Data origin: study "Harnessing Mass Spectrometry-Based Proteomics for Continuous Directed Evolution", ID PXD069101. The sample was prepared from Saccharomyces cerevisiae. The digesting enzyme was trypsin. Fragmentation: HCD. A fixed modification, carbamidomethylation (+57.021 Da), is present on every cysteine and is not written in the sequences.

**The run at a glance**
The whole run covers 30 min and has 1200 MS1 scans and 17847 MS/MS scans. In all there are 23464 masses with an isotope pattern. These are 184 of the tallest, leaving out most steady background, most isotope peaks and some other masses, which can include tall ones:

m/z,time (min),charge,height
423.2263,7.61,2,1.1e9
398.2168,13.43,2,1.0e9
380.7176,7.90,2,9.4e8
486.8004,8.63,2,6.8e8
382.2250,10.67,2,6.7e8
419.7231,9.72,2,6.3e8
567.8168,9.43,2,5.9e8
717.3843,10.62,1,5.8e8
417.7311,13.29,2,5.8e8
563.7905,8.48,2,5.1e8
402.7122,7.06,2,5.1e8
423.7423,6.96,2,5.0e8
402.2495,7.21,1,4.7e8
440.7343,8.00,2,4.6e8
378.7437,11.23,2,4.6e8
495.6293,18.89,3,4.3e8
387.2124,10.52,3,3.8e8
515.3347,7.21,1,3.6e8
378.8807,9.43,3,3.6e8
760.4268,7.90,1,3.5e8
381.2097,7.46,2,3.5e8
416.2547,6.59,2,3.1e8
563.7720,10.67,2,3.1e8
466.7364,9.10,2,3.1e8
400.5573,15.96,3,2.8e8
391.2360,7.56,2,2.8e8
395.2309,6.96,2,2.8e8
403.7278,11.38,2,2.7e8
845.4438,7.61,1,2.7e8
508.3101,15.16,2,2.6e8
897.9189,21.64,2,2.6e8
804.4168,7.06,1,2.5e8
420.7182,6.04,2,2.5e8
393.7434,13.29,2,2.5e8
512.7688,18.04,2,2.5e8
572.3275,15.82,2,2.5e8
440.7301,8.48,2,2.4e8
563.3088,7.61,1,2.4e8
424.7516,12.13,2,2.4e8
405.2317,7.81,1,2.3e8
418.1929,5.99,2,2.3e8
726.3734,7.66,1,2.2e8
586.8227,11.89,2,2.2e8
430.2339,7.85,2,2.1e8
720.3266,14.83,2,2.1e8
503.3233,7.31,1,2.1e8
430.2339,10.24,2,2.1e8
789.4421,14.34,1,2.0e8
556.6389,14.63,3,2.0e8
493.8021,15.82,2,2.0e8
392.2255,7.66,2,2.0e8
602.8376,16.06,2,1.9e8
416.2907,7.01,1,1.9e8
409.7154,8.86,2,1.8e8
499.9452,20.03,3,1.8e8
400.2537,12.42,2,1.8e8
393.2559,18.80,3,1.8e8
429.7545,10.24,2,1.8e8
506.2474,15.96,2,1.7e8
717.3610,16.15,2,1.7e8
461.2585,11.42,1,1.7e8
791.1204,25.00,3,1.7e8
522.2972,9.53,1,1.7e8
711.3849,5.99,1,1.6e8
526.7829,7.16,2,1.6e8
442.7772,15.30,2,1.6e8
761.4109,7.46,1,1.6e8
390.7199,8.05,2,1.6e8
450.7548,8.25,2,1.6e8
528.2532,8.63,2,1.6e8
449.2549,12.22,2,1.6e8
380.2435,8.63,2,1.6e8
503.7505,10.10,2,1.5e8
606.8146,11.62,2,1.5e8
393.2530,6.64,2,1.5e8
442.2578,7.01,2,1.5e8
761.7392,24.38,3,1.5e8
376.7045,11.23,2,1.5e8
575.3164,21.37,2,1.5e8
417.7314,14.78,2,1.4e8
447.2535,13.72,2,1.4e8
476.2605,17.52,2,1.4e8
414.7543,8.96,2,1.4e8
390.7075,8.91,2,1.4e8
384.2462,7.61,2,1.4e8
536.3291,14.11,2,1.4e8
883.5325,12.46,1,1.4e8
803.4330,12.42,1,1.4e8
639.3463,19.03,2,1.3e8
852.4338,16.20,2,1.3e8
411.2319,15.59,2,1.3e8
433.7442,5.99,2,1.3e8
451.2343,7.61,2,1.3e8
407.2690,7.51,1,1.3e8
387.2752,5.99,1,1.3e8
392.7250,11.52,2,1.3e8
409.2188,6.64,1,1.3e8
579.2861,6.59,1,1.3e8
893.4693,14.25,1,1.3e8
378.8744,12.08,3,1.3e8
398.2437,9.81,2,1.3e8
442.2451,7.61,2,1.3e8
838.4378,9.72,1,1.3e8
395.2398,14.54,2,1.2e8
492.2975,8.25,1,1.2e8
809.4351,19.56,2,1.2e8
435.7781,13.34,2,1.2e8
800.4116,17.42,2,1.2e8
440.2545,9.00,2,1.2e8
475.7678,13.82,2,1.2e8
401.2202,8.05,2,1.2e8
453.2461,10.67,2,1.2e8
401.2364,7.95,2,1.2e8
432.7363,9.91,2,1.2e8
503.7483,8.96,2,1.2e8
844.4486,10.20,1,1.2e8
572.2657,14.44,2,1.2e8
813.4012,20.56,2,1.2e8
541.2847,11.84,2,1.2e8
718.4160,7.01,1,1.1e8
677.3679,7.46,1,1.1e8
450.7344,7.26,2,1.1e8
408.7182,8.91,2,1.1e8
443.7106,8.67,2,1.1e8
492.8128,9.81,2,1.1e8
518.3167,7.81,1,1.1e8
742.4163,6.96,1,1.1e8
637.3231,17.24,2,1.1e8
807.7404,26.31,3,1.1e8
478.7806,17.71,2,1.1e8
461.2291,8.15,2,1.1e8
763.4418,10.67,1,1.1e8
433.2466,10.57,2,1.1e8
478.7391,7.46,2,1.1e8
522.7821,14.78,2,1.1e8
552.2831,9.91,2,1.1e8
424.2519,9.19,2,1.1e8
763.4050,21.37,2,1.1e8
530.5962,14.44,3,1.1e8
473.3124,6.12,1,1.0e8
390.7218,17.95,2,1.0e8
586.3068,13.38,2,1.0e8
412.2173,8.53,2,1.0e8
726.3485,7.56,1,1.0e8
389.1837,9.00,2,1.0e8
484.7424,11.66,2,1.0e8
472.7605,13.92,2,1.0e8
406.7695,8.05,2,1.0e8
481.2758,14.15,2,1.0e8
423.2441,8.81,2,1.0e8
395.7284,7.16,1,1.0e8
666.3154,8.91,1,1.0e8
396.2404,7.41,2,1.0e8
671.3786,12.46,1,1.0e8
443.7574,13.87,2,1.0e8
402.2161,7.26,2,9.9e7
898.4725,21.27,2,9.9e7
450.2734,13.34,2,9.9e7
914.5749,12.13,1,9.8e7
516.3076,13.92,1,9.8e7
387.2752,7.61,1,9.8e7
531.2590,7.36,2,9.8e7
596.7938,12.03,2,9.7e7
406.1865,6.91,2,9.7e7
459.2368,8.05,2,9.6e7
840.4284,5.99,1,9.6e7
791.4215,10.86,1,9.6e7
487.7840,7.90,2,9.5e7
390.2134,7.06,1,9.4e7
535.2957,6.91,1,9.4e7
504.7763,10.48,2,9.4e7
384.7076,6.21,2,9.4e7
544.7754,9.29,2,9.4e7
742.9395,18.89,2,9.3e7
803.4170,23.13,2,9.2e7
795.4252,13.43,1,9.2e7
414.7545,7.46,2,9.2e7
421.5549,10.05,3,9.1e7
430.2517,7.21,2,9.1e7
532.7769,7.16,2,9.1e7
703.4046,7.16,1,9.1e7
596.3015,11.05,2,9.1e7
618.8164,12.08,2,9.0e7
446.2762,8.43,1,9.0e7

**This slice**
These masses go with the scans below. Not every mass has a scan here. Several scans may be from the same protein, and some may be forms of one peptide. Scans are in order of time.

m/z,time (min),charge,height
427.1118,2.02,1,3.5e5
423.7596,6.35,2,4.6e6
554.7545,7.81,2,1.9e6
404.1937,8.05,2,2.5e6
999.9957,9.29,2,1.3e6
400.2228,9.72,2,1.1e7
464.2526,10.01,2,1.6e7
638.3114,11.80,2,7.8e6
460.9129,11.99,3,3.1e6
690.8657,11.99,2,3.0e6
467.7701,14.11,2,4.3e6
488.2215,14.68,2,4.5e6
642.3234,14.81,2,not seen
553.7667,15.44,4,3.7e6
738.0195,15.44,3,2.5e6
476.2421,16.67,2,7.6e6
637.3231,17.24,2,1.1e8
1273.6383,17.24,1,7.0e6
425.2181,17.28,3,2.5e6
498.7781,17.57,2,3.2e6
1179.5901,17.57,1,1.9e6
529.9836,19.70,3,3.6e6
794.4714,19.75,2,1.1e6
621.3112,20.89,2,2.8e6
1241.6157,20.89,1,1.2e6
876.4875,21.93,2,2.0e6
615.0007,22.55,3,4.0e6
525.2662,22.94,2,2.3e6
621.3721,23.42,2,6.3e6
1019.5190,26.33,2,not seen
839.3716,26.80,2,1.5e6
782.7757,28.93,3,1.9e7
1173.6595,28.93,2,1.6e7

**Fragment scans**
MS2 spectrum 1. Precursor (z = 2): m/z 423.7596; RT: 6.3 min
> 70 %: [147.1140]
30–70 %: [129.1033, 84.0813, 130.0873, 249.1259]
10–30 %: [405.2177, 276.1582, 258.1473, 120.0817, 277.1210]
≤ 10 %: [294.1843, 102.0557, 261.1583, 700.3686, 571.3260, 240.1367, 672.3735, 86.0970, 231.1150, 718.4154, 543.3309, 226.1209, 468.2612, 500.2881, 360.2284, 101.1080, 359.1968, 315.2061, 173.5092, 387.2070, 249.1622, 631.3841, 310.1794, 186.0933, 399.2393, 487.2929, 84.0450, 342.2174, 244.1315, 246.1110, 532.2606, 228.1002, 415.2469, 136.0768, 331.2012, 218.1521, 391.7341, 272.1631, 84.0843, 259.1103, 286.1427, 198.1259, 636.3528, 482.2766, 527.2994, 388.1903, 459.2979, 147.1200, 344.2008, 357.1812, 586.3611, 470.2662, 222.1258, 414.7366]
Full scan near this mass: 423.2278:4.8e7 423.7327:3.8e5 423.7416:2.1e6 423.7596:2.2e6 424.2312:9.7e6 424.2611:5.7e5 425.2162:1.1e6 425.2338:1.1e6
Ranking:
- KSSAIVNK - 0.99
Protein: 5-methyltetrahydropteroyltriglutamate--homocysteine methyltransferase (MET6, P05694)
Annotated peaks:
147.1140: y1
129.1033: y1-H2O
84.0813: immonium K-NH3
130.0873: y1-NH3
261.1583: y2
86.0970: immonium L/I
718.4154: y7
360.2284: y3
101.1080: a1
359.1968: int(SSAI)
631.3841: y6
487.2929: b5
342.2174: y3-H2O
244.1315: y2-NH3
246.1110: int(SSA)
228.1002: int(SSA-H2O)
415.2469: parent-NH3^2
272.1631: int(SAI)
286.1427: b3-NH3
198.1259: b2-H2O
459.2979: a5
357.1812: b4-NH3
586.3611: b6
470.2662: b5-NH3

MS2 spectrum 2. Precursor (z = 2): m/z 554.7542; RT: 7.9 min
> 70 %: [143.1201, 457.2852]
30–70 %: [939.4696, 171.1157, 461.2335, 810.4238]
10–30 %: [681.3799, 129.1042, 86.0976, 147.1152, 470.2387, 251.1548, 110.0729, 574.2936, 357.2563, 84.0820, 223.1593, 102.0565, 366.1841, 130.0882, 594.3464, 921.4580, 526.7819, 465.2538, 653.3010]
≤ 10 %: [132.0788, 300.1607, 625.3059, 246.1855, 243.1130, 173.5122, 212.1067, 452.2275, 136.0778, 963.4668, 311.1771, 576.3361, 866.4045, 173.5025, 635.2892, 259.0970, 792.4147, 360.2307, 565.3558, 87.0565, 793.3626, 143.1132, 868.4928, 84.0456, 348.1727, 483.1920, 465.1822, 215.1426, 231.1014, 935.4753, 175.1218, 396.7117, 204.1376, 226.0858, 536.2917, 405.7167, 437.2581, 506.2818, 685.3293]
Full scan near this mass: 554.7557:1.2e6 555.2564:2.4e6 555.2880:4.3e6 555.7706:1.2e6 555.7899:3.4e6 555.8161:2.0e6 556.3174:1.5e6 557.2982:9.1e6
Ranking:
- NQYEPGTN[Deamidated]GK - 0.55
Protein: Proteasome subunit beta type-6 (PRE7, P23724), if the peptide is right
Annotated peaks:
129.1042: y1-H2O
147.1152: y1
574.2936: y6
84.0820: immonium K-NH3
102.0565: immonium E
130.0882: y1-NH3
243.1130: b2
136.0778: immonium Y
866.4045: y8
87.0565: a1
84.0456: immonium E-H2O
204.1376: y2
226.0858: b2-NH3
685.3293: y7-H2O

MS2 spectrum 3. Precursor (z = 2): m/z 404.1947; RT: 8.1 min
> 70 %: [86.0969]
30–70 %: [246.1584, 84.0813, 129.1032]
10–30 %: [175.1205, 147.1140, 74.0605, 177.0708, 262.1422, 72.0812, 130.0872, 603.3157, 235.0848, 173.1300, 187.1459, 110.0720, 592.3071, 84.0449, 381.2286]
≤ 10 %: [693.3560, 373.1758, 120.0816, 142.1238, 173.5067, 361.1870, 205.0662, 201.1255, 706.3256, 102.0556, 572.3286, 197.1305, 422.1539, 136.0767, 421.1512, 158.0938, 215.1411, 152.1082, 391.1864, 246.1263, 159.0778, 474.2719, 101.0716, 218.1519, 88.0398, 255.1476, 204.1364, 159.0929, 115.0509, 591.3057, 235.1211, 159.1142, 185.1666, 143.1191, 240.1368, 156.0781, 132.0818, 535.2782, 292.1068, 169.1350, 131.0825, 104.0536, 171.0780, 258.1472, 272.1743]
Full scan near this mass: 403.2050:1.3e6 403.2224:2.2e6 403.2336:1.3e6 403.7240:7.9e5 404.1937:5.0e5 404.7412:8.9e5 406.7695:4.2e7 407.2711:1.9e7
Ranking:
- TSIDEDK - 0.98
Protein: Ectonucleotide pyrophosphatase/phosphodiesterase 1 (NPP1, P25353)
Annotated peaks:
86.0969: immonium L/I
84.0813: immonium K-NH3
129.1032: y1-H2O
147.1140: y1
74.0605: a1
262.1422: y2
130.0872: y1-NH3
84.0449: immonium E-H2O
373.1758: y3-H2O
706.3256: y6
102.0556: immonium E
391.1864: y3
88.0398: immonium D
171.0780: b2-H2O

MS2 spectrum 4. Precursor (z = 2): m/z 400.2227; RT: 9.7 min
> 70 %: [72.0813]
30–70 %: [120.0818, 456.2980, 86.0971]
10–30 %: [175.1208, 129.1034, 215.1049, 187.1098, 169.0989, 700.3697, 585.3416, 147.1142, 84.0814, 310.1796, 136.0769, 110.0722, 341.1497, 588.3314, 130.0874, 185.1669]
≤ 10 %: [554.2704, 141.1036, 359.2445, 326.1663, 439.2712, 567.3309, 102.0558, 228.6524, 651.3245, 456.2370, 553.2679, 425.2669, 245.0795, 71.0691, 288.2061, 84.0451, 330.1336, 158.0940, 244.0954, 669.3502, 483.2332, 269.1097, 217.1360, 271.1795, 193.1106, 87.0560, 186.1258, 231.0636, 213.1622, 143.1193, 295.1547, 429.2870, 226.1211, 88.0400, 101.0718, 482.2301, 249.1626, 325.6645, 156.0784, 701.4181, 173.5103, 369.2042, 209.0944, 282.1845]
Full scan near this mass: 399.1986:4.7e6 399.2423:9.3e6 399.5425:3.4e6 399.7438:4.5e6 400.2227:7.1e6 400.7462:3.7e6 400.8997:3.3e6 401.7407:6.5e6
Ranking:
- VDEPALR - 0.99
Protein: 5-methyltetrahydropteroyltriglutamate--homocysteine methyltransferase (MET6, P05694)
Annotated peaks:
72.0813: immonium V
456.2980: y4
86.0971: immonium L/I
175.1208: y1
215.1049: b2
187.1098: a2
169.0989: int(PA)
700.3697: y6
585.3416: y5
141.1036: int(PA-CO)
359.2445: y3
439.2712: y4-NH3
567.3309: y5-H2O
102.0558: immonium E
228.6524: y4^2
245.0795: int(DE)
288.2061: y2
84.0451: immonium E-H2O
158.0940: y1-NH3
271.1795: y2-NH3
88.0400: immonium D
282.1845: int(PAL)

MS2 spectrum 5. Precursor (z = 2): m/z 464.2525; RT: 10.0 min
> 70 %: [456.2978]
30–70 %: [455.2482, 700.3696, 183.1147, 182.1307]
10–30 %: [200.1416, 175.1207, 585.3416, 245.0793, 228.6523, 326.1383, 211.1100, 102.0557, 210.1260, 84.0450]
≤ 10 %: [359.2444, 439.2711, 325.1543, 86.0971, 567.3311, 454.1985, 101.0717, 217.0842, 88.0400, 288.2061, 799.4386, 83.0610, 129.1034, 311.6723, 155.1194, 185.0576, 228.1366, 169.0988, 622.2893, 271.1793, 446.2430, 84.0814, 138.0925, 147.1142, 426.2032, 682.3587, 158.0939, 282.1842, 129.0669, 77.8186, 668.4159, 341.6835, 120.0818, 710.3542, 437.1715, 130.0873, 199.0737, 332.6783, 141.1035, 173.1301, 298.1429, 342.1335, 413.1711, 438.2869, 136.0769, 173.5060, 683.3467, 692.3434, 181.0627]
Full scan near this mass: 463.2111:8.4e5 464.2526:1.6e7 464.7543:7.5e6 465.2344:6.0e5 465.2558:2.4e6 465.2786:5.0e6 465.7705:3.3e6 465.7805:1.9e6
Compared with scan 4, the neutral mass is about 128.06 Da heavier. Recurring here: that scan's y1, y2, y3, y4, y4^2, y5 and y6.
Ranking:
- QVDEPALR - 0.99
Protein: 5-methyltetrahydropteroyltriglutamate--homocysteine methyltransferase (MET6, P05694)
Annotated peaks:
456.2978: y4
455.2482: parent-H2O^2
700.3696: y6
200.1416: a2
175.1207: y1
585.3416: y5
245.0793: int(DE)
228.6523: y4^2
326.1383: b3-NH3
211.1100: b2-NH3
102.0557: immonium E
210.1260: b2-H2O
84.0450: immonium E-H2O
359.2444: y3
439.2711: y4-NH3
325.1543: b3-H2O
86.0971: immonium L/I
567.3311: y5-H2O
454.1985: b4-H2O
101.0717: a1
217.0842: int(DE-CO)
88.0400: immonium D
288.2061: y2
799.4386: y7
228.1366: b2
169.0988: int(PA)
622.2893: b6-H2O
271.1793: y2-NH3
682.3587: y6-H2O
158.0939: y1-NH3
282.1842: int(PAL)
341.6835: y6-H2O^2
141.1035: int(PA-CO)
298.1429: int(EPA)
342.1335: int(DEP)
413.1711: int(DEPA)
438.2869: y4-H2O
683.3467: y6-NH3

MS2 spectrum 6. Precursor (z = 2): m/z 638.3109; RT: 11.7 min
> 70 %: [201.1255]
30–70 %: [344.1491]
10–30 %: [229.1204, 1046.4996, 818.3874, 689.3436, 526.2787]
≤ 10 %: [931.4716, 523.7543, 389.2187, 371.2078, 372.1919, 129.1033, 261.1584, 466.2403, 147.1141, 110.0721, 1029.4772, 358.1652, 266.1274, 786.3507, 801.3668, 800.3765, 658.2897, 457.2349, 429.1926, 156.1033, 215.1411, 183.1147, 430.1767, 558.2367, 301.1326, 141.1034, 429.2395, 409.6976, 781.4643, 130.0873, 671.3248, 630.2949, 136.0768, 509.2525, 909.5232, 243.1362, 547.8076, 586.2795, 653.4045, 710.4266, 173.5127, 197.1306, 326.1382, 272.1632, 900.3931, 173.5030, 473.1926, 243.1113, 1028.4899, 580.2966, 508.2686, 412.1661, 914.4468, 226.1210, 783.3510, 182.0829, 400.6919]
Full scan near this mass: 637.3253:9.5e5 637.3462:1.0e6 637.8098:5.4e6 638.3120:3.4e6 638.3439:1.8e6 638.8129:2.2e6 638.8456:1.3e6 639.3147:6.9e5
Ranking:
- ELNENELDTAK - 0.40
Protein: A-factor-processing enzyme (STE23, Q06010), if the peptide is right
Annotated peaks:
201.1255: y2-NH3
129.1033: y1-H2O
147.1141: y1
215.1411: a2
130.0873: y1-NH3
243.1362: b2

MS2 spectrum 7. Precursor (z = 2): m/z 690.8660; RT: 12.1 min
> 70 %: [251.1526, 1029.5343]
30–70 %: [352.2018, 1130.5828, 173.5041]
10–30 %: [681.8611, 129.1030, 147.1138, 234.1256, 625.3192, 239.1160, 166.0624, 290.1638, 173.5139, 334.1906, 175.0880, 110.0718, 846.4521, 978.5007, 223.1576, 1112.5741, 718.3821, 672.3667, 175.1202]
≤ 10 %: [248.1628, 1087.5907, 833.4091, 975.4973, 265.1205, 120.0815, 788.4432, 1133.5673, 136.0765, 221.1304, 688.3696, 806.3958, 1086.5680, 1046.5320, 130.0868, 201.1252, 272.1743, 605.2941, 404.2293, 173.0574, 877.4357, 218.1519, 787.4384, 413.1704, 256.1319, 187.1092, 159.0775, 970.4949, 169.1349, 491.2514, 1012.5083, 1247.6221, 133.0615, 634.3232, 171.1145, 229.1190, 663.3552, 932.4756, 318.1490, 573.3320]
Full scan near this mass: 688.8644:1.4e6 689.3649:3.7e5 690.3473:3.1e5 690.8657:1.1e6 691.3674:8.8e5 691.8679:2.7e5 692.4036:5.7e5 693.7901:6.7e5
Ranking:
- LHTPVDLNNETK - 0.99
Protein: 5-methyltetrahydropteroyltriglutamate--homocysteine methyltransferase (MET6, P05694)
Annotated peaks:
251.1526: b2
1029.5343: y9
352.2018: b3
1130.5828: y10
681.8611: parent-H2O^2
129.1030: y1-H2O
147.1138: y1
625.3192: y11-H2O^2
239.1160: int(HT)
334.1906: b3-H2O
110.0718: immonium H
223.1576: a2
1112.5741: y10-H2O
718.3821: y6
248.1628: y2
833.4091: y7
1133.5673: b10
130.0868: y1-NH3
201.1252: int(DL-CO)
605.2941: y5
491.2514: y4
1012.5083: y9-NH3
634.3232: y11^2
229.1190: int(DL)
663.3552: b6
932.4756: y8

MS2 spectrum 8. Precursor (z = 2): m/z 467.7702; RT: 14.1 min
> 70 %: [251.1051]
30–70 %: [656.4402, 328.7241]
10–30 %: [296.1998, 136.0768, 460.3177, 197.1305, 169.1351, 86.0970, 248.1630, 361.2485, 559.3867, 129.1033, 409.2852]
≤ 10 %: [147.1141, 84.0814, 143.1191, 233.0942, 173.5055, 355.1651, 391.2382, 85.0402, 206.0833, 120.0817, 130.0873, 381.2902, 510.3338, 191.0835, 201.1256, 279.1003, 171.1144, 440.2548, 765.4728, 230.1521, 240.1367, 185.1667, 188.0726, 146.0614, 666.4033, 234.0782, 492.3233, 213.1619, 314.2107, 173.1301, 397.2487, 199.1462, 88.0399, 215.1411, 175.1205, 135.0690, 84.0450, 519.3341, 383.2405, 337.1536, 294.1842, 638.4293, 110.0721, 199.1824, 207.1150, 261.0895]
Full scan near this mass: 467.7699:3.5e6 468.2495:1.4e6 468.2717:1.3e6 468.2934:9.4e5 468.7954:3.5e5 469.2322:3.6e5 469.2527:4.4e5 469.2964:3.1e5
Ranking:
- DYPVVITK - 0.99
Protein: Multifunctional protein URA2 (URA2, P07259)
Annotated peaks:
251.1051: a2
656.4402: y6
328.7241: y6^2
296.1998: int(PVV)
136.0768: immonium Y
460.3177: y4
197.1305: int(PV)
169.1351: int(PV-CO)
86.0970: immonium L/I
248.1630: y2
361.2485: y3
559.3867: y5
129.1033: y1-H2O
409.2852: int(PVVI)
147.1141: y1
84.0814: immonium K-NH3
130.0873: y1-NH3
510.3338: int(PVVIT)
279.1003: b2
230.1521: y2-H2O
185.1667: int(VI-CO)
213.1619: int(VI)
314.2107: int(VIT)
199.1462: int(VV)
88.0399: a1
215.1411: int(IT)
638.4293: y6-H2O
261.0895: b2-H2O
Another precursor seems to contribute: AVVFKPFK (2+), giving b2 171.1144, y2 294.1842, y3 391.2382, y4 519.3341, y5 666.4033, y6 765.4728

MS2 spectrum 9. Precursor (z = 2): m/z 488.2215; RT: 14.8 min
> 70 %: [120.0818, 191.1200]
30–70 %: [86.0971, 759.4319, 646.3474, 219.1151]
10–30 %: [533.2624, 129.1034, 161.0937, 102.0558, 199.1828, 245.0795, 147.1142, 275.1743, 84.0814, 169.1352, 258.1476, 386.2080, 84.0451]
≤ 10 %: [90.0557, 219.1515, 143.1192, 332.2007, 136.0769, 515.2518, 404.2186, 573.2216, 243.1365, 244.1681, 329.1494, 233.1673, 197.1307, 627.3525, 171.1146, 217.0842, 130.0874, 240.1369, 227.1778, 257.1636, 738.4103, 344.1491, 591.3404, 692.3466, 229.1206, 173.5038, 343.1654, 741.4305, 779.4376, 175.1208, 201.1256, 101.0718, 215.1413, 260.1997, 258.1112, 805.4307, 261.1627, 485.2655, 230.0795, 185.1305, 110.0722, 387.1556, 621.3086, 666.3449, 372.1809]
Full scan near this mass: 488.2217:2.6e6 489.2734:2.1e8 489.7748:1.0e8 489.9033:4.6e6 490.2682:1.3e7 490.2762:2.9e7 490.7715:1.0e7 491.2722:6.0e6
Ranking:
- DEVNDLEAA - 0.60
Protein: 5-methyltetrahydropteroyltriglutamate--homocysteine methyltransferase (MET6, P05694), if the peptide is right
Annotated peaks:
86.0971: immonium L/I
161.0937: y2
102.0558: immonium E
245.0795: b2
84.0451: immonium E-H2O
90.0557: y1
573.2216: b5
217.0842: a2
344.1491: b3

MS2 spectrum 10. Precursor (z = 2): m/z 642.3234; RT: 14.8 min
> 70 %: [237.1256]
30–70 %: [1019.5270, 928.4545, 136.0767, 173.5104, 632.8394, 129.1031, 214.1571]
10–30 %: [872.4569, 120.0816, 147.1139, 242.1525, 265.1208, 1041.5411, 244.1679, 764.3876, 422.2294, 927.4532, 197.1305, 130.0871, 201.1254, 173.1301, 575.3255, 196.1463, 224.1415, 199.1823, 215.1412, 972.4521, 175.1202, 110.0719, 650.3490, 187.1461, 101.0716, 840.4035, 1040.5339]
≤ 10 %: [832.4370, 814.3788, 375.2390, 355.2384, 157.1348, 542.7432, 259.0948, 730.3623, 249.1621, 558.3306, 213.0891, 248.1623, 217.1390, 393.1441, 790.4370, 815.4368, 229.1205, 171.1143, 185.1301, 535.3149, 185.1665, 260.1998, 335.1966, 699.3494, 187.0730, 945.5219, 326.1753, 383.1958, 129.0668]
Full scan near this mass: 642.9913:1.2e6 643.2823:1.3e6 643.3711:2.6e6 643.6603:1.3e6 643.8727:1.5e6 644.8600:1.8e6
Ranking:
- TYFGEQSNLPK - 0.99
Protein: 5-methyltetrahydropteroyltriglutamate--homocysteine methyltransferase (MET6, P05694)
Annotated peaks:
237.1256: a2
1019.5270: y9
136.0767: immonium Y
129.1031: y1-H2O
872.4569: y8
120.0816: immonium F
147.1139: y1
265.1208: b2
244.1679: y2
130.0871: y1-NH3
101.0716: immonium Q
558.3306: y5
815.4368: y7

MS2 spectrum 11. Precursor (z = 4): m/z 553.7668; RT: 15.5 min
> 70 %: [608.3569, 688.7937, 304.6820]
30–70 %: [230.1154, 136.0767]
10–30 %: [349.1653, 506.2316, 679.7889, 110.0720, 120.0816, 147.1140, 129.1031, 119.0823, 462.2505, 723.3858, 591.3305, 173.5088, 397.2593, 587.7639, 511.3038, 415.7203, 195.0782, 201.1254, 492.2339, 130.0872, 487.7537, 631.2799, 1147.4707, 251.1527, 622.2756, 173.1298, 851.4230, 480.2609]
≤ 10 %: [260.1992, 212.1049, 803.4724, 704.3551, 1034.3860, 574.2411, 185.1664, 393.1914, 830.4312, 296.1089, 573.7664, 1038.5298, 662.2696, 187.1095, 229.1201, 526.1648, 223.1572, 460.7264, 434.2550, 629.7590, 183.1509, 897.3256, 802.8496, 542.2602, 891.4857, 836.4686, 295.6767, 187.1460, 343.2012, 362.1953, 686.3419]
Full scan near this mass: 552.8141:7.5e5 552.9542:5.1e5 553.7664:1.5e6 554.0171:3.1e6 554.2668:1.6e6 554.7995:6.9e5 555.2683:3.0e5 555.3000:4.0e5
Ranking:
- TQIHSHFCYSDLDPNHIK - 0.99
Protein: 5-methyltetrahydropteroyltriglutamate--homocysteine methyltransferase (MET6, P05694)
Annotated peaks:
608.3569: y5
688.7937: b11^2
304.6820: y5^2
230.1154: b2
136.0767: immonium Y
349.1653: int(PNH)
506.2316: b8^2
679.7889: b11-H2O^2
110.0720: immonium H
120.0816: immonium F
147.1140: y1
129.1031: y1-H2O
462.2505: b4-H2O
723.3858: y6
591.3305: y5-NH3
397.2593: y3
587.7639: b9^2
511.3038: y4
201.1254: int(DL-CO)
130.0872: y1-NH3
631.2799: b10^2
251.1527: int(IH)
622.2756: b10-H2O^2
851.4230: b7
480.2609: b4
260.1992: y2
212.1049: b2-H2O
704.3551: b6
1038.5298: y9
229.1201: int(DL)
526.1648: int(CYSD)
223.1572: int(IH-CO)
802.8496: b13^2
836.4686: y7
343.2012: b3
362.1953: y6^2
686.3419: b6-H2O

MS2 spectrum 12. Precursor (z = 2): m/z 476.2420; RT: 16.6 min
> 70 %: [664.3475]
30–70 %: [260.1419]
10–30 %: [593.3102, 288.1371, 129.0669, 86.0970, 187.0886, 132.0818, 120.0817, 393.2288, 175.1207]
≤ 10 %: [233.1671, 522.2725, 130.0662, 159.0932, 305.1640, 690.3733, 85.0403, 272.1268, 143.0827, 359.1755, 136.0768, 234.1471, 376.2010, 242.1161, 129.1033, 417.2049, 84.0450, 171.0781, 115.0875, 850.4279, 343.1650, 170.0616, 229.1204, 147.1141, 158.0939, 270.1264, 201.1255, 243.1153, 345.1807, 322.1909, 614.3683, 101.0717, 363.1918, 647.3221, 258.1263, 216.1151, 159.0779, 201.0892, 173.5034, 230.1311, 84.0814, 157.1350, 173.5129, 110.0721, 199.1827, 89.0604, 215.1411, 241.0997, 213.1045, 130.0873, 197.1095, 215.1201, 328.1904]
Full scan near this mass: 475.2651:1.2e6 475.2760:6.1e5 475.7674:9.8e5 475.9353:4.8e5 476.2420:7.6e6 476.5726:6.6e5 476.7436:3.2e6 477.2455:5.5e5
Ranking:
- TWAAEAFR - 0.99
Protein: 5-methyltetrahydropteroyltriglutamate--homocysteine methyltransferase (MET6, P05694)
Annotated peaks:
664.3475: y6
260.1419: a2
593.3102: y5
288.1371: b2
120.0817: immonium F
393.2288: y3
175.1207: y1
522.2725: y4
159.0932: immonium W
305.1640: y2-NH3
272.1268: int(AAE)
143.0827: int(AA)
359.1755: b3
376.2010: y3-NH3
417.2049: y7-NH3^2
84.0450: immonium E-H2O
115.0875: int(AA-CO)
850.4279: y7
343.1650: int(AAEA)
158.0939: y1-NH3
270.1264: b2-H2O
322.1909: y2
647.3221: y6-NH3
258.1263: int(WA)
201.0892: int(AE)
230.1311: int(WA-CO)

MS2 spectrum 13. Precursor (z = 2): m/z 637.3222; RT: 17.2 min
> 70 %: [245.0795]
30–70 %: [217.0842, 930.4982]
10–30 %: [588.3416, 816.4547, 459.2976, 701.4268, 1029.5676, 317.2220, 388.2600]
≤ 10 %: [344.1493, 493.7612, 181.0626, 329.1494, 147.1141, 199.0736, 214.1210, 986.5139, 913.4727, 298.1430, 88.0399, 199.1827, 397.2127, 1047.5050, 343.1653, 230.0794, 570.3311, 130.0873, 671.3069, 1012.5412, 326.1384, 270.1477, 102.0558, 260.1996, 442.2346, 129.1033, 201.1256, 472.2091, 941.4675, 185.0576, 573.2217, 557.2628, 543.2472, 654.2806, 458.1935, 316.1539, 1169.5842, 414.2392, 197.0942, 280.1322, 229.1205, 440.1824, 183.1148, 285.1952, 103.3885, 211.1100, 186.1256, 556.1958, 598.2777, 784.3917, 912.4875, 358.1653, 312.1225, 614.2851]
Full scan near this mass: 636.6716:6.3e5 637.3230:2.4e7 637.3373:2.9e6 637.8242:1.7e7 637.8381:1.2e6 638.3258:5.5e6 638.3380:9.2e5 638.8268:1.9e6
Ranking:
- DEVNDLEAAGIK - 0.99
Protein: 5-methyltetrahydropteroyltriglutamate--homocysteine methyltransferase (MET6, P05694)
Annotated peaks:
245.0795: b2
217.0842: a2
930.4982: y9
588.3416: y6
816.4547: y8
459.2976: y5
701.4268: y7
1029.5676: y10
317.2220: y3
388.2600: y4
344.1493: b3
329.1494: int(VND)
147.1141: y1
214.1210: int(VN)
913.4727: y9-NH3
88.0399: a1
343.1653: int(EVN)
230.0794: int(ND)
570.3311: y6-H2O
130.0873: y1-NH3
1012.5412: y10-NH3
326.1384: b3-H2O
102.0558: immonium E
260.1996: y2
442.2346: int(VNDL)
129.1033: y1-H2O
201.1256: int(EV-CO)
472.2091: int(NDLE)
573.2217: b5
458.1935: b4
316.1539: a3
229.1205: int(EV)
440.1824: b4-H2O
211.1100: int(EV-H2O)
186.1256: int(VN-CO)
556.1958: b5-NH3
912.4875: y9-H2O
358.1653: int(DLE)

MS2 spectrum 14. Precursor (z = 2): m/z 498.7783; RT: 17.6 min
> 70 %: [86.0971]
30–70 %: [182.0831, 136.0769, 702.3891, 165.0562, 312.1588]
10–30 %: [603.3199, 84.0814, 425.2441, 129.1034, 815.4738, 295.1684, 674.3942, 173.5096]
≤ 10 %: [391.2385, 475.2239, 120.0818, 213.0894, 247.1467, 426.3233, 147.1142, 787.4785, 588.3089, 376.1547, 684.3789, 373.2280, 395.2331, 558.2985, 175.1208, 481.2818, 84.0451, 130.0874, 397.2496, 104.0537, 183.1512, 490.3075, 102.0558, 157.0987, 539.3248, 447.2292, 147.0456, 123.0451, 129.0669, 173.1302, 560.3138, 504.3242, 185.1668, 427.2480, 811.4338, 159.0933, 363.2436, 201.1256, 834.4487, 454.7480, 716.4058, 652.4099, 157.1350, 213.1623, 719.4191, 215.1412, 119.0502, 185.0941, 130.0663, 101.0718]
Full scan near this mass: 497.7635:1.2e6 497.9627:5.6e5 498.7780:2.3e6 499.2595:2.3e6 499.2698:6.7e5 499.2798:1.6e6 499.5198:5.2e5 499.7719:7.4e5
Ranking:
- KVYPDVLY - 0.95
Protein: Phosphoglycerate mutase 1 (GPM1, P00950)
Annotated peaks:
86.0971: immonium L/I
182.0831: y1
136.0769: immonium Y
702.3891: b6
312.1588: int(PDV)
603.3199: b5
84.0814: immonium K-NH3
425.2441: int(PDVL)
815.4738: b7
295.1684: y2
674.3942: a6
391.2385: b3
475.2239: int(VYPD)
213.0894: int(PD)
787.4785: a7
588.3089: y5-H2O
376.1547: int(YPD)
684.3789: b6-H2O
373.2280: b3-H2O
185.1668: int(VL-CO)
363.2436: a3
213.1623: int(VL)
185.0941: int(PD-CO)

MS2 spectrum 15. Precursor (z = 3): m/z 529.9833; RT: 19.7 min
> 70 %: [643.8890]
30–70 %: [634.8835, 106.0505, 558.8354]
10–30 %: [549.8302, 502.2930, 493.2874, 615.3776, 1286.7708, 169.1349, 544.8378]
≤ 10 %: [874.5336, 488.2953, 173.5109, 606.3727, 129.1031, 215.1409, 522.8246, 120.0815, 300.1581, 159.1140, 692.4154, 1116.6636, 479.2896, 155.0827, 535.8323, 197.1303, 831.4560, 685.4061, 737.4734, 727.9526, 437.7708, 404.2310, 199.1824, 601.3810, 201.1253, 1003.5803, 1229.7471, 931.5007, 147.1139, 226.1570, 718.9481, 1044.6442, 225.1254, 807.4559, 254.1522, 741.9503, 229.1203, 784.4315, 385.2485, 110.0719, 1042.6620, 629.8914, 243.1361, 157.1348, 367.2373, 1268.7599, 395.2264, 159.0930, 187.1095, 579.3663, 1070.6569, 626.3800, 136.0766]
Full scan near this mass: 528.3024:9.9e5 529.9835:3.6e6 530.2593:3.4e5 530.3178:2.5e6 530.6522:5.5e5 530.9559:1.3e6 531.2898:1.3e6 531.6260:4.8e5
Ranking:
- ELGIHTRPVLLGPVS - 0.99
Protein: 5-methyltetrahydropteroyltriglutamate--homocysteine methyltransferase (MET6, P05694)
Annotated peaks:
643.8890: b12^2
634.8835: b12-H2O^2
106.0505: y1
558.8354: b10^2
549.8302: b10-H2O^2
502.2930: b9^2
493.2874: b9-H2O^2
615.3776: b11^2
1286.7708: b12
169.1349: int(PV-CO)
606.3727: b11-H2O^2
215.1409: a2
300.1581: b3
692.4154: b13^2
1116.6636: b10
155.0827: int(GP)
197.1303: int(PV)
404.2310: b7^2
1003.5803: b9
1229.7471: b11
225.1254: b2-H2O
807.4559: b7
254.1522: int(GPV)
741.9503: b14^2
110.0719: immonium H
243.1361: b2
367.2373: int(LGPV)
1268.7599: b12-H2O
187.1095: y2-H2O

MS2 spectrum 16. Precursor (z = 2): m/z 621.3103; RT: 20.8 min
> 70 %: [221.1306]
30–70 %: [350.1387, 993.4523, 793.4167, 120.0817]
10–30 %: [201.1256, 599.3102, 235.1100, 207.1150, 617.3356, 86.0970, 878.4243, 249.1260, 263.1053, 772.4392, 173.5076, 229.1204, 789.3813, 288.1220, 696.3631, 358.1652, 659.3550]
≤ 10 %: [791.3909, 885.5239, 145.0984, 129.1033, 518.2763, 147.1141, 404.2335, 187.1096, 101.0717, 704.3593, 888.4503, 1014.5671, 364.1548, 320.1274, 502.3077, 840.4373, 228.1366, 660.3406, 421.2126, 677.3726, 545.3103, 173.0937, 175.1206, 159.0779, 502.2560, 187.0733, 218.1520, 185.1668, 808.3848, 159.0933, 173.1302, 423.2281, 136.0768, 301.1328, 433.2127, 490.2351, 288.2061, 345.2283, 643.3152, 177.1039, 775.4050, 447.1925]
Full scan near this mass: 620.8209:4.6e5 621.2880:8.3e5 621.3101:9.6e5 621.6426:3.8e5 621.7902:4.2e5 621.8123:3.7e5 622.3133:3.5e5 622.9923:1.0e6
Ranking:
- SFDVPPPPIDAS - 0.99
Protein: Phosphoglycerate mutase 1 (GPM1, P00950)
Annotated peaks:
350.1387: b3
793.4167: y8
120.0817: immonium F
599.3102: y6
235.1100: b2
207.1150: a2
617.3356: int(PPPPID)
86.0970: immonium L/I
696.3631: y7
502.3077: int(PPPPI)
159.0779: y2-H2O
502.2560: y5
423.2281: int(PPID)
643.3152: b6
775.4050: y8-H2O

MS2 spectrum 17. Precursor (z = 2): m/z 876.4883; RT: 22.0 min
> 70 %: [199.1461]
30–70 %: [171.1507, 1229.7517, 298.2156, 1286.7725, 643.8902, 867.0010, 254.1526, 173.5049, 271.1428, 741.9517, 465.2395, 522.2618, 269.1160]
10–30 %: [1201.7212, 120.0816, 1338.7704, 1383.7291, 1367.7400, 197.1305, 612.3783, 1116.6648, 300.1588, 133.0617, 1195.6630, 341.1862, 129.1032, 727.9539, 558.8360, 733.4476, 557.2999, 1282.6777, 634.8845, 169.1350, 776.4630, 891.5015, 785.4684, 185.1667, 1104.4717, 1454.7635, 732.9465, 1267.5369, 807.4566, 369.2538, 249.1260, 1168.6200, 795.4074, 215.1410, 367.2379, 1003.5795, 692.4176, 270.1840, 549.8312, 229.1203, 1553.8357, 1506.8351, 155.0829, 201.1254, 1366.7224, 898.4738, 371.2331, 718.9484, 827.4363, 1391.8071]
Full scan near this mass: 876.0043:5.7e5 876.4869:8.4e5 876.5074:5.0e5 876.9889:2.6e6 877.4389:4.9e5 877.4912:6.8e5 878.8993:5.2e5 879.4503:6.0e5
Ranking:
- VVVATSSSLLHTPVDLN - 0.99
Protein: 5-methyltetrahydropteroyltriglutamate--homocysteine methyltransferase (MET6, P05694)
Annotated peaks:
199.1461: b2
171.1507: a2
298.2156: b3
1383.7291: y13
133.0617: y1
557.2999: y5
1282.6777: y12
1454.7635: y14
369.2538: b4
795.4074: y7
270.1840: int(VVA)
229.1203: y2-NH3
1553.8357: y15
1506.8351: b15
371.2331: int(VVAT)
1391.8071: b14

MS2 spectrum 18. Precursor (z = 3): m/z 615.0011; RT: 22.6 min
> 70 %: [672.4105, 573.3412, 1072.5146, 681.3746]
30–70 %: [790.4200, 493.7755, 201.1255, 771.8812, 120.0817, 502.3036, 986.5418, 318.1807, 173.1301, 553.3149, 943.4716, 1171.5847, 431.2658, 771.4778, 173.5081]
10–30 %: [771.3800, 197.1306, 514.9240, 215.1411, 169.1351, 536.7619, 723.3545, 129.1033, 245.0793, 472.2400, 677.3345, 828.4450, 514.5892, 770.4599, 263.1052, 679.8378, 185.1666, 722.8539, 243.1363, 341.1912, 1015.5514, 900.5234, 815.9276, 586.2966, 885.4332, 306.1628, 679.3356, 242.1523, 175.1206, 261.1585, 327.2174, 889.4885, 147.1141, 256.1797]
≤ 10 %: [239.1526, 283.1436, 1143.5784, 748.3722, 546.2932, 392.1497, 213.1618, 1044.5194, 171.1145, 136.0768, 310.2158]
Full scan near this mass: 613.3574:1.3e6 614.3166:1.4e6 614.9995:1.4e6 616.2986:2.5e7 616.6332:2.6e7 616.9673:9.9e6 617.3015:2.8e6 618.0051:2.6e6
Ranking:
- VRAPEQFDEVVAAIGNK - 0.99
Protein: 5-methyltetrahydropteroyltriglutamate--homocysteine methyltransferase (MET6, P05694)
Annotated peaks:
672.4105: y7
573.3412: y6
1072.5146: b9
681.3746: b6
120.0817: immonium F
502.3036: y5
318.1807: y3
553.3149: b5
943.4716: b8
1171.5847: b10
431.2658: y4
771.4778: y8
536.7619: b9^2
129.1033: y1-H2O
245.0793: int(DE)
472.2400: b8^2
828.4450: b7
263.1052: int(FD)
341.1912: b6^2
1015.5514: y10
900.5234: y9
586.2966: b10^2
242.1523: int(VAA)
261.1585: y2
327.2174: b3
147.1141: y1
256.1797: b2
239.1526: b2-NH3
392.1497: int(FDE)
1044.5194: a9
171.1145: int(VA)

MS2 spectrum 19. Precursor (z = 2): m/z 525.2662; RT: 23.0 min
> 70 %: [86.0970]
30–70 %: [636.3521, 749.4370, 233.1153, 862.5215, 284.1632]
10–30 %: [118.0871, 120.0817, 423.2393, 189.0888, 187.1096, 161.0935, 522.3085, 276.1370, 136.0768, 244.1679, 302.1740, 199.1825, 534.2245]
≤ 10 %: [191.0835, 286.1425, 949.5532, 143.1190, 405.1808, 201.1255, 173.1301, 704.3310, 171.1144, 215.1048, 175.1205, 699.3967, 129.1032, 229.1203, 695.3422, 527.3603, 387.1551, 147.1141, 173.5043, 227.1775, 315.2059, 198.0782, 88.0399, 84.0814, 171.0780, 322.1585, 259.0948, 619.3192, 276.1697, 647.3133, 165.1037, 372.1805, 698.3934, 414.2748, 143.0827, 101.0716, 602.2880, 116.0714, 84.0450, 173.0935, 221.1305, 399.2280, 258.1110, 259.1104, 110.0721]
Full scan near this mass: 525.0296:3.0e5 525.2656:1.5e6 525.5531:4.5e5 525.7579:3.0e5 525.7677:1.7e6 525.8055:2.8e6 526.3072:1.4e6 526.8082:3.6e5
Ranking:
- FQEEIGLDV - 0.99
Protein: 5-methyltetrahydropteroyltriglutamate--homocysteine methyltransferase (MET6, P05694)
Annotated peaks:
86.0970: immonium L/I
233.1153: y2
118.0871: y1
120.0817: immonium F
276.1370: b2
534.2245: b4
286.1425: int(GLD)
405.1808: b3
704.3310: b6
215.1048: y2-H2O
387.1551: int(QEE)
88.0399: immonium D
619.3192: a5
647.3133: b5
372.1805: int(EEI)
101.0716: immonium Q
84.0450: immonium E-H2O
399.2280: int(IGLD)
259.1104: b2-NH3

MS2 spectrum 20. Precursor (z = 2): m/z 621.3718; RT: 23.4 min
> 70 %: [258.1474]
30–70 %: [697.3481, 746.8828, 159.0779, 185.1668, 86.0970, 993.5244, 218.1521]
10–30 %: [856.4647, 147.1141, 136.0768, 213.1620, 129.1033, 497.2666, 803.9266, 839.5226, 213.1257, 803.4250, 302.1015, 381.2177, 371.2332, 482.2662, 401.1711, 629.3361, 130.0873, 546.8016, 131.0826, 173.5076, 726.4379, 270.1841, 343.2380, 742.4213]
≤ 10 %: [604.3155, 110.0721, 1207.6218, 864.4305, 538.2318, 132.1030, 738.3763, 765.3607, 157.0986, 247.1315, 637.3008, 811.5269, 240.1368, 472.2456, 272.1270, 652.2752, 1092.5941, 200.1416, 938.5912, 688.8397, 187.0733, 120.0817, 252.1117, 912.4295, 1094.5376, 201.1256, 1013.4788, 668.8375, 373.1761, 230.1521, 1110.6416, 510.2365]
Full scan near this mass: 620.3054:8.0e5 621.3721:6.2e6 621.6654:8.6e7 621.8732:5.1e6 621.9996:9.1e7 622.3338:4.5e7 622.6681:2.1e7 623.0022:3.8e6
Ranking:
- YVRPPIIVGDL - 0.65
Protein: 5-methyltetrahydropteroyltriglutamate--homocysteine methyltransferase (MET6, P05694), if the peptide is right
Annotated peaks:
86.0970: immonium L/I
136.0768: immonium Y
839.5226: b7
726.4379: b6
132.1030: y1
247.1315: y2
811.5269: a7
938.5912: b8
1110.6416: b10

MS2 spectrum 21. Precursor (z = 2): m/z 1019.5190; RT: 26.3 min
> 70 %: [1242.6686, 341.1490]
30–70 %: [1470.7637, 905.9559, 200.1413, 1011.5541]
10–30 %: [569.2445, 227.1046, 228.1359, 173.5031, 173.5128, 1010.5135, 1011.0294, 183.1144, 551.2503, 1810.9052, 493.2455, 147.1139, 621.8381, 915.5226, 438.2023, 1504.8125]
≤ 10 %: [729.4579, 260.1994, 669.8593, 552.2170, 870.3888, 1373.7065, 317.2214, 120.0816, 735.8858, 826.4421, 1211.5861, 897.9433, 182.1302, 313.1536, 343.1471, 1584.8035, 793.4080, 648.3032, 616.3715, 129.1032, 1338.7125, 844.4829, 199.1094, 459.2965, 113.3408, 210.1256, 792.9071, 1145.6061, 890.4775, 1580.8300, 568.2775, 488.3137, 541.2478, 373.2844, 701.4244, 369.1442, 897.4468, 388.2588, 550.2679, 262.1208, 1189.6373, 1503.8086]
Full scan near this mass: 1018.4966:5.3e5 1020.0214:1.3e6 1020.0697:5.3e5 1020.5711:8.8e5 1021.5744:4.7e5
Ranking:
- QVPENPMPTEADIQDILK - 0.99
Protein: Glycerol-3-phosphate dehydrogenase, mitochondrial (GUT2, P32191)
Annotated peaks:
1242.6686: y11
341.1490: int(PEN)
1470.7637: y13
905.9559: y16^2
200.1413: a2
569.2445: int(PENPM)
227.1046: int(PE)
228.1359: b2
1010.5135: parent-H2O^2
551.2503: b5-NH3
1810.9052: y16
147.1139: y1
621.8381: y11^2
915.5226: y8
438.2023: int(PENP)
729.4579: y6
260.1994: y2
1373.7065: y12
735.8858: y13^2
897.9433: y16-NH3^2 isotope
343.1471: int(NPM)
1584.8035: y14
793.4080: y14^2 isotope
648.3032: b6-NH3
616.3715: y5
129.1032: y1-H2O
844.4829: y7
199.1094: int(PT)
210.1256: b2-H2O
792.9071: y14^2
1145.6061: y10
568.2775: b5
488.3137: y4
373.2844: y3
897.4468: y16-NH3^2
550.2679: b5-H2O

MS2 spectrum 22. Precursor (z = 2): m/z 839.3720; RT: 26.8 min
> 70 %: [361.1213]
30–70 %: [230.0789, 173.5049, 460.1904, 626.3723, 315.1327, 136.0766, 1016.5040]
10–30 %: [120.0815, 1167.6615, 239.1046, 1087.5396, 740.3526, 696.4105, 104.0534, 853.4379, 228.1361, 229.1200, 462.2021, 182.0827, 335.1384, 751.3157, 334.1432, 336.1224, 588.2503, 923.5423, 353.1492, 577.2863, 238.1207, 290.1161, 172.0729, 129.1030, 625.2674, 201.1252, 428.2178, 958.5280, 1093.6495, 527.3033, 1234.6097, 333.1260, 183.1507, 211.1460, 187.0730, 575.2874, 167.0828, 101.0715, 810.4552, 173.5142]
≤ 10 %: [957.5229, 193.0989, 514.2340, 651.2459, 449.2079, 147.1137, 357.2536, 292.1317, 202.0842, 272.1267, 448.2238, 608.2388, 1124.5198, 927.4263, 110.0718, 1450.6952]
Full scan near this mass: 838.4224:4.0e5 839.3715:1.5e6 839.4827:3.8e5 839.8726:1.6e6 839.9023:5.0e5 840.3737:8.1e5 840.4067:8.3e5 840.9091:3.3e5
Ranking:
- NDMVQYFGEQINGY - 0.99
Protein: 5-methyltetrahydropteroyltriglutamate--homocysteine methyltransferase (MET6, P05694)
Annotated peaks:
361.1213: b3
230.0789: b2
460.1904: b4
315.1327: int(GEQ)
136.0766: immonium Y
120.0815: immonium F
239.1046: y2
104.0534: immonium M
462.2021: int(FGEQ)
182.0827: y1
335.1384: y3-H2O
751.3157: b6
334.1432: int(FGE)
336.1224: y3-NH3
588.2503: b5
353.1492: y3
428.2178: int(GEQI)
333.1260: a3
101.0715: immonium Q
449.2079: y4-NH3
202.0842: a2
448.2238: y4-H2O
927.4263: y8

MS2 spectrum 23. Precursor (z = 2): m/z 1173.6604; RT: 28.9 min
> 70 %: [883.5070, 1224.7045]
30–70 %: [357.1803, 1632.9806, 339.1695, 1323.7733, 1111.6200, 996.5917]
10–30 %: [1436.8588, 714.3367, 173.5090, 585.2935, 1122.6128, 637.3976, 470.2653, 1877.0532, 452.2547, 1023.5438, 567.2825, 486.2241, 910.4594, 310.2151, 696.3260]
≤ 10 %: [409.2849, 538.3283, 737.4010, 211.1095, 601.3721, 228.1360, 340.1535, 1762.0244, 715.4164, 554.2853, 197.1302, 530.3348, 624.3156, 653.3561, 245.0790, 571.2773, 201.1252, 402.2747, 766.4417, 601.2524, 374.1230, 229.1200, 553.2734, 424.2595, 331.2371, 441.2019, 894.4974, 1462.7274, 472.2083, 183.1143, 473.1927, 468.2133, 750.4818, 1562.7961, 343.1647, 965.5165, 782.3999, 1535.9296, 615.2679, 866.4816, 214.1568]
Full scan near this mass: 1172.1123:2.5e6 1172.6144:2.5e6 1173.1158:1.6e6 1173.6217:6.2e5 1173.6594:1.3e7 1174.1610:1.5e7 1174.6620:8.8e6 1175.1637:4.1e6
Ranking:
- EVQIDEPVLVLDLPANAQAAIK - 0.99
Protein: 5-methyltetrahydropteroyltriglutamate--homocysteine methyltransferase (MET6, P05694)
Annotated peaks:
883.5070: y9
1224.7045: y12
357.1803: b3
1632.9806: y16
339.1695: b3-H2O
1323.7733: y13
1111.6200: y11
996.5917: y10
1436.8588: y14
714.3367: b6
585.2935: b5
1122.6128: b10
637.3976: int(PVLVLD)
470.2653: b4
1877.0532: y18
452.2547: b4-H2O
1023.5438: b9
567.2825: b5-H2O
486.2241: int(QIDE)
910.4594: b8
310.2151: int(PVL)
696.3260: b6-H2O
409.2849: int(PVLV)
211.1095: b2-H2O
601.3721: y6
228.1360: int(VQ)
340.1535: b3-NH3
1762.0244: y17
715.4164: y7
197.1302: int(PV)
530.3348: y5
245.0790: int(DE)
201.1252: a2
402.2747: y4
229.1200: b2
553.2734: int(PANAQA)
331.2371: y3
441.2019: int(DEPV)
1535.9296: y15
866.4816: y9-NH3

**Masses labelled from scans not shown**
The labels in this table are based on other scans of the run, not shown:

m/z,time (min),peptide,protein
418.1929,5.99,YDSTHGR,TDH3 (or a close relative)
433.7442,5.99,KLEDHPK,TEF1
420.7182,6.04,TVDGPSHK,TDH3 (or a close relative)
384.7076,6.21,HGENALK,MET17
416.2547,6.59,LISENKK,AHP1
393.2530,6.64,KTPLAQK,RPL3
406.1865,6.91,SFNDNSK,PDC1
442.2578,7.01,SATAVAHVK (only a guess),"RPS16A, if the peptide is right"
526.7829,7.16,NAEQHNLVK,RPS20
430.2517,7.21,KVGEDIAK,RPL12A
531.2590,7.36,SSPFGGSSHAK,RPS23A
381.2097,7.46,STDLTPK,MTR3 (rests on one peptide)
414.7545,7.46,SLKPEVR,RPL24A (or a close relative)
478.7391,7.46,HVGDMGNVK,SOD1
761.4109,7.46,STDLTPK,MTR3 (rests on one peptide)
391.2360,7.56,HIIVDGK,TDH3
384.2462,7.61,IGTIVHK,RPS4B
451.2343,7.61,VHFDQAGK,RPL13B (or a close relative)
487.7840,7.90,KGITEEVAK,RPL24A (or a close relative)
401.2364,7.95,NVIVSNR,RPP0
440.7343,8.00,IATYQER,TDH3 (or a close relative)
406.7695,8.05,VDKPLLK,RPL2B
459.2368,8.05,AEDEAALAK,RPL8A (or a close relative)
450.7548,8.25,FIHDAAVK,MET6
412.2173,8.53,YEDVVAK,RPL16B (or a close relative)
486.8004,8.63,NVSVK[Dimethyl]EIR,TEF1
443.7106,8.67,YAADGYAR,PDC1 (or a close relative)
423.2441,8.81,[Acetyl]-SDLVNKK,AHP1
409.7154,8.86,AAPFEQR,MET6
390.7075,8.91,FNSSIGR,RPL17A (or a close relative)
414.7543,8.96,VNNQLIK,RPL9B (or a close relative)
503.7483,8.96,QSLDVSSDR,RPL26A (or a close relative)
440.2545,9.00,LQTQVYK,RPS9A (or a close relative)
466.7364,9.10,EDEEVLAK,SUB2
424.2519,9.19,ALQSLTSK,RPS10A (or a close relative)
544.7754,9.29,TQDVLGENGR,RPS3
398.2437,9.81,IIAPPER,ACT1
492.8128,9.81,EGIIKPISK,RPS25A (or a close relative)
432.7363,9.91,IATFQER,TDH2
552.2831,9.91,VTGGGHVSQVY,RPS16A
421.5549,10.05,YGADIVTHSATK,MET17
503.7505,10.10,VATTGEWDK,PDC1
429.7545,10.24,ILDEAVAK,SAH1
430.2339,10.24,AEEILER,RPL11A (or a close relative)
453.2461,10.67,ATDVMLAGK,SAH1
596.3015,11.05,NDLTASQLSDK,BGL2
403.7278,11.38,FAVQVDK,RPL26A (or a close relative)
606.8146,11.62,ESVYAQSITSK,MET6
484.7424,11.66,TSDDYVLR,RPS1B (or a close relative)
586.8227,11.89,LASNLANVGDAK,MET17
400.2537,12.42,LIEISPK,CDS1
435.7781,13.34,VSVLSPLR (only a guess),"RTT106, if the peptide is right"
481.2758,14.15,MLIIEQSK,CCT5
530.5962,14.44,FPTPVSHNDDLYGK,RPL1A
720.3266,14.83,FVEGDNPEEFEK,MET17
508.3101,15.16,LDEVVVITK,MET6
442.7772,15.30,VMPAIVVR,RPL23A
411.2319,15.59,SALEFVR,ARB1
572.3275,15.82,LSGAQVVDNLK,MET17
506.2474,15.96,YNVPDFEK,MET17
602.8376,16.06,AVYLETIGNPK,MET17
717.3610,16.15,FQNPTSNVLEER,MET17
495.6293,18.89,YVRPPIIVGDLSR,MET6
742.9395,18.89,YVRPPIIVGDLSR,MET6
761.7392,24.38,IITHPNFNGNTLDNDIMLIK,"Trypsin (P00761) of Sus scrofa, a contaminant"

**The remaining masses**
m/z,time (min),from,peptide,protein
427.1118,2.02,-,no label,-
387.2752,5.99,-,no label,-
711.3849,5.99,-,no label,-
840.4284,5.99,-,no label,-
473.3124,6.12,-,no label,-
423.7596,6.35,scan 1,KSSAIVNK,MET6
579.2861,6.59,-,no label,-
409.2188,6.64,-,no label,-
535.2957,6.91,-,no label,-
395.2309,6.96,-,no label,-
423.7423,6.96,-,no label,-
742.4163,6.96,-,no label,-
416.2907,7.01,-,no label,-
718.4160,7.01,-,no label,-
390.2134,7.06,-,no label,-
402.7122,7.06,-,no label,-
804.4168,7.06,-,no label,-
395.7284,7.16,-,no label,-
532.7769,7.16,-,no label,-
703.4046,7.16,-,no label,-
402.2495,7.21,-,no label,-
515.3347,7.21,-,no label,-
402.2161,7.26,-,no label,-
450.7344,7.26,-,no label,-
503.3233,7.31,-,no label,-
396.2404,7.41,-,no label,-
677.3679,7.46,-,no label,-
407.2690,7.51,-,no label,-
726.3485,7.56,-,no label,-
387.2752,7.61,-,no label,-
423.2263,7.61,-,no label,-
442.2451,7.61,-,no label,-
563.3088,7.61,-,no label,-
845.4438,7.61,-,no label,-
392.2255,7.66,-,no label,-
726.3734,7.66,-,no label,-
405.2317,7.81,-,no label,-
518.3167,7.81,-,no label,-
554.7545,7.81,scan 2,NQYEPGTN[Deamidated]GK (uncertain),"PRE7, if the peptide is right"
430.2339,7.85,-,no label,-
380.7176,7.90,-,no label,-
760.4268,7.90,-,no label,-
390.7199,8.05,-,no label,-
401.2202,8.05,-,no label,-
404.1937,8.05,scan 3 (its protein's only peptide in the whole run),TSIDEDK,NPP1 (rests on one peptide)
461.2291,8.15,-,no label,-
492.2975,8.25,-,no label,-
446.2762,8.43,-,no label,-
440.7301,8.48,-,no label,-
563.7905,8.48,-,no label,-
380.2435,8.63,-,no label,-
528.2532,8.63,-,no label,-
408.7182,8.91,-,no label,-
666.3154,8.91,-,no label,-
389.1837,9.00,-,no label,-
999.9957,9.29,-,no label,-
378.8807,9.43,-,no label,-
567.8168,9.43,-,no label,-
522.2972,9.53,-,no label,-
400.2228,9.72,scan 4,VDEPALR,MET6
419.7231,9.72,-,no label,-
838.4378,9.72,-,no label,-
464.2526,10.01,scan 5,QVDEPALR,MET6
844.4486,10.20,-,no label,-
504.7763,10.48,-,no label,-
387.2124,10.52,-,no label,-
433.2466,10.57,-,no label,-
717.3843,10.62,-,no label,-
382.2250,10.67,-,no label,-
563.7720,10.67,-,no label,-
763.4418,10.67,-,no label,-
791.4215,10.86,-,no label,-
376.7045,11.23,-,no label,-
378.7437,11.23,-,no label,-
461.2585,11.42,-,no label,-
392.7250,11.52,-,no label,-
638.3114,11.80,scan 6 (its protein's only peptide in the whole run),ELNENELDTAK (only a guess),"STE23, if the peptide is right (rests on one peptide)"
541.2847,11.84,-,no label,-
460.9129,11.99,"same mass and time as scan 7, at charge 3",LHTPVDLNNETK,MET6
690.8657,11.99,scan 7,LHTPVDLNNETK,MET6
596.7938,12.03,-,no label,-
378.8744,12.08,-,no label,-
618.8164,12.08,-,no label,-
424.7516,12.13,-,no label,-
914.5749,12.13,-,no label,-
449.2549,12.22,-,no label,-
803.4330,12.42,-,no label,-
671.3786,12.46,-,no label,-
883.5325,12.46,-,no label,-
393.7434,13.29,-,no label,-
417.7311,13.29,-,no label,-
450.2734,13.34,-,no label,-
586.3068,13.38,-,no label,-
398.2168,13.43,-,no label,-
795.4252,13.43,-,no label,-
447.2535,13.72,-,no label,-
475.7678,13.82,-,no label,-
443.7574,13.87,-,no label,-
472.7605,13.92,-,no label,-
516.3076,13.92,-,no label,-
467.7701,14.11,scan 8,DYPVVITK,URA2
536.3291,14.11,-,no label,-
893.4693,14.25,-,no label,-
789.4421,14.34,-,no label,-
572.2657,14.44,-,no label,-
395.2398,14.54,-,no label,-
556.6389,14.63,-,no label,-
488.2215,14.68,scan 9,DEVNDLEAA (uncertain),"MET6, if the peptide is right"
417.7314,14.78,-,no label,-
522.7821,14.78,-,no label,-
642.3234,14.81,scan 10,TYFGEQSNLPK,MET6
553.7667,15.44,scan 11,TQIHSHFCYSDLDPNHIK,MET6
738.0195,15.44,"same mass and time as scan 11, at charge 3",TQIHSHFCYSDLDPNHIK,MET6
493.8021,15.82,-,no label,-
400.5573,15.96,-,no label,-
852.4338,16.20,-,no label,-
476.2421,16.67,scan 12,TWAAEAFR,MET6
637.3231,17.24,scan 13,DEVNDLEAAGIK,MET6
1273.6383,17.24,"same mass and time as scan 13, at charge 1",DEVNDLEAAGIK,MET6
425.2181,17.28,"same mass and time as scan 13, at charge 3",DEVNDLEAAGIK,MET6
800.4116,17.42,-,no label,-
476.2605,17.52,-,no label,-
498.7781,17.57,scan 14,KVYPDVLY,GPM1
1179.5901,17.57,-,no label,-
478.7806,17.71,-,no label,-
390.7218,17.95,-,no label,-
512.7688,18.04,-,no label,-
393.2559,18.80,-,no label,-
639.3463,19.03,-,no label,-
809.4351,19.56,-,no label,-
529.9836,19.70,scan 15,ELGIHTRPVLLGPVS,MET6
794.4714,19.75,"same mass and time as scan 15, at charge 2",ELGIHTRPVLLGPVS,MET6
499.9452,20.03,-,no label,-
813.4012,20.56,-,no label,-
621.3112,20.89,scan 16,SFDVPPPPIDAS,GPM1
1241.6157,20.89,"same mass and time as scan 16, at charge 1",SFDVPPPPIDAS,GPM1
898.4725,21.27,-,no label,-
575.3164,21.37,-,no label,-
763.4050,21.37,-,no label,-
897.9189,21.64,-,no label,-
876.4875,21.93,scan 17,VVVATSSSLLHTPVDLN,MET6
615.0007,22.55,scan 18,VRAPEQFDEVVAAIGNK,MET6
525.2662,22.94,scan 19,FQEEIGLDV,MET6
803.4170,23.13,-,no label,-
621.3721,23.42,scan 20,YVRPPIIVGDL (uncertain),"MET6, if the peptide is right"
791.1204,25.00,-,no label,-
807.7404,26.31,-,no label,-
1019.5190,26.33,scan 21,QVPENPMPTEADIQDILK,GUT2
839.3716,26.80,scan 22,NDMVQYFGEQINGY,MET6
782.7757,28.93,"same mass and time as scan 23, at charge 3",EVQIDEPVLVLDLPANAQAAIK,MET6
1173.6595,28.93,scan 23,EVQIDEPVLVLDLPANAQAAIK,MET6

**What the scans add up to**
- Scans 1, 4, 5, 7, 10, 11, 12, 13, 15, 17, 18, 19, 22 and 23: 14 peptides of 5-methyltetrahydropteroyltriglutamate--homocysteine methyltransferase (MET6, P05694). These scans cover residues 156-170, 211-232, 236-246, 276-292, 312-319, 329-349, 484-492, 501-514, 596-607, 610-617, 633-640 and 650-667 of its 767 residues. Scans 9 and 20 may belong here too.
- Scans 14 and 16: 2 peptides of Phosphoglycerate mutase 1 (GPM1, P00950). These scans cover residues 47-54 and 116-127 of its 247 residues.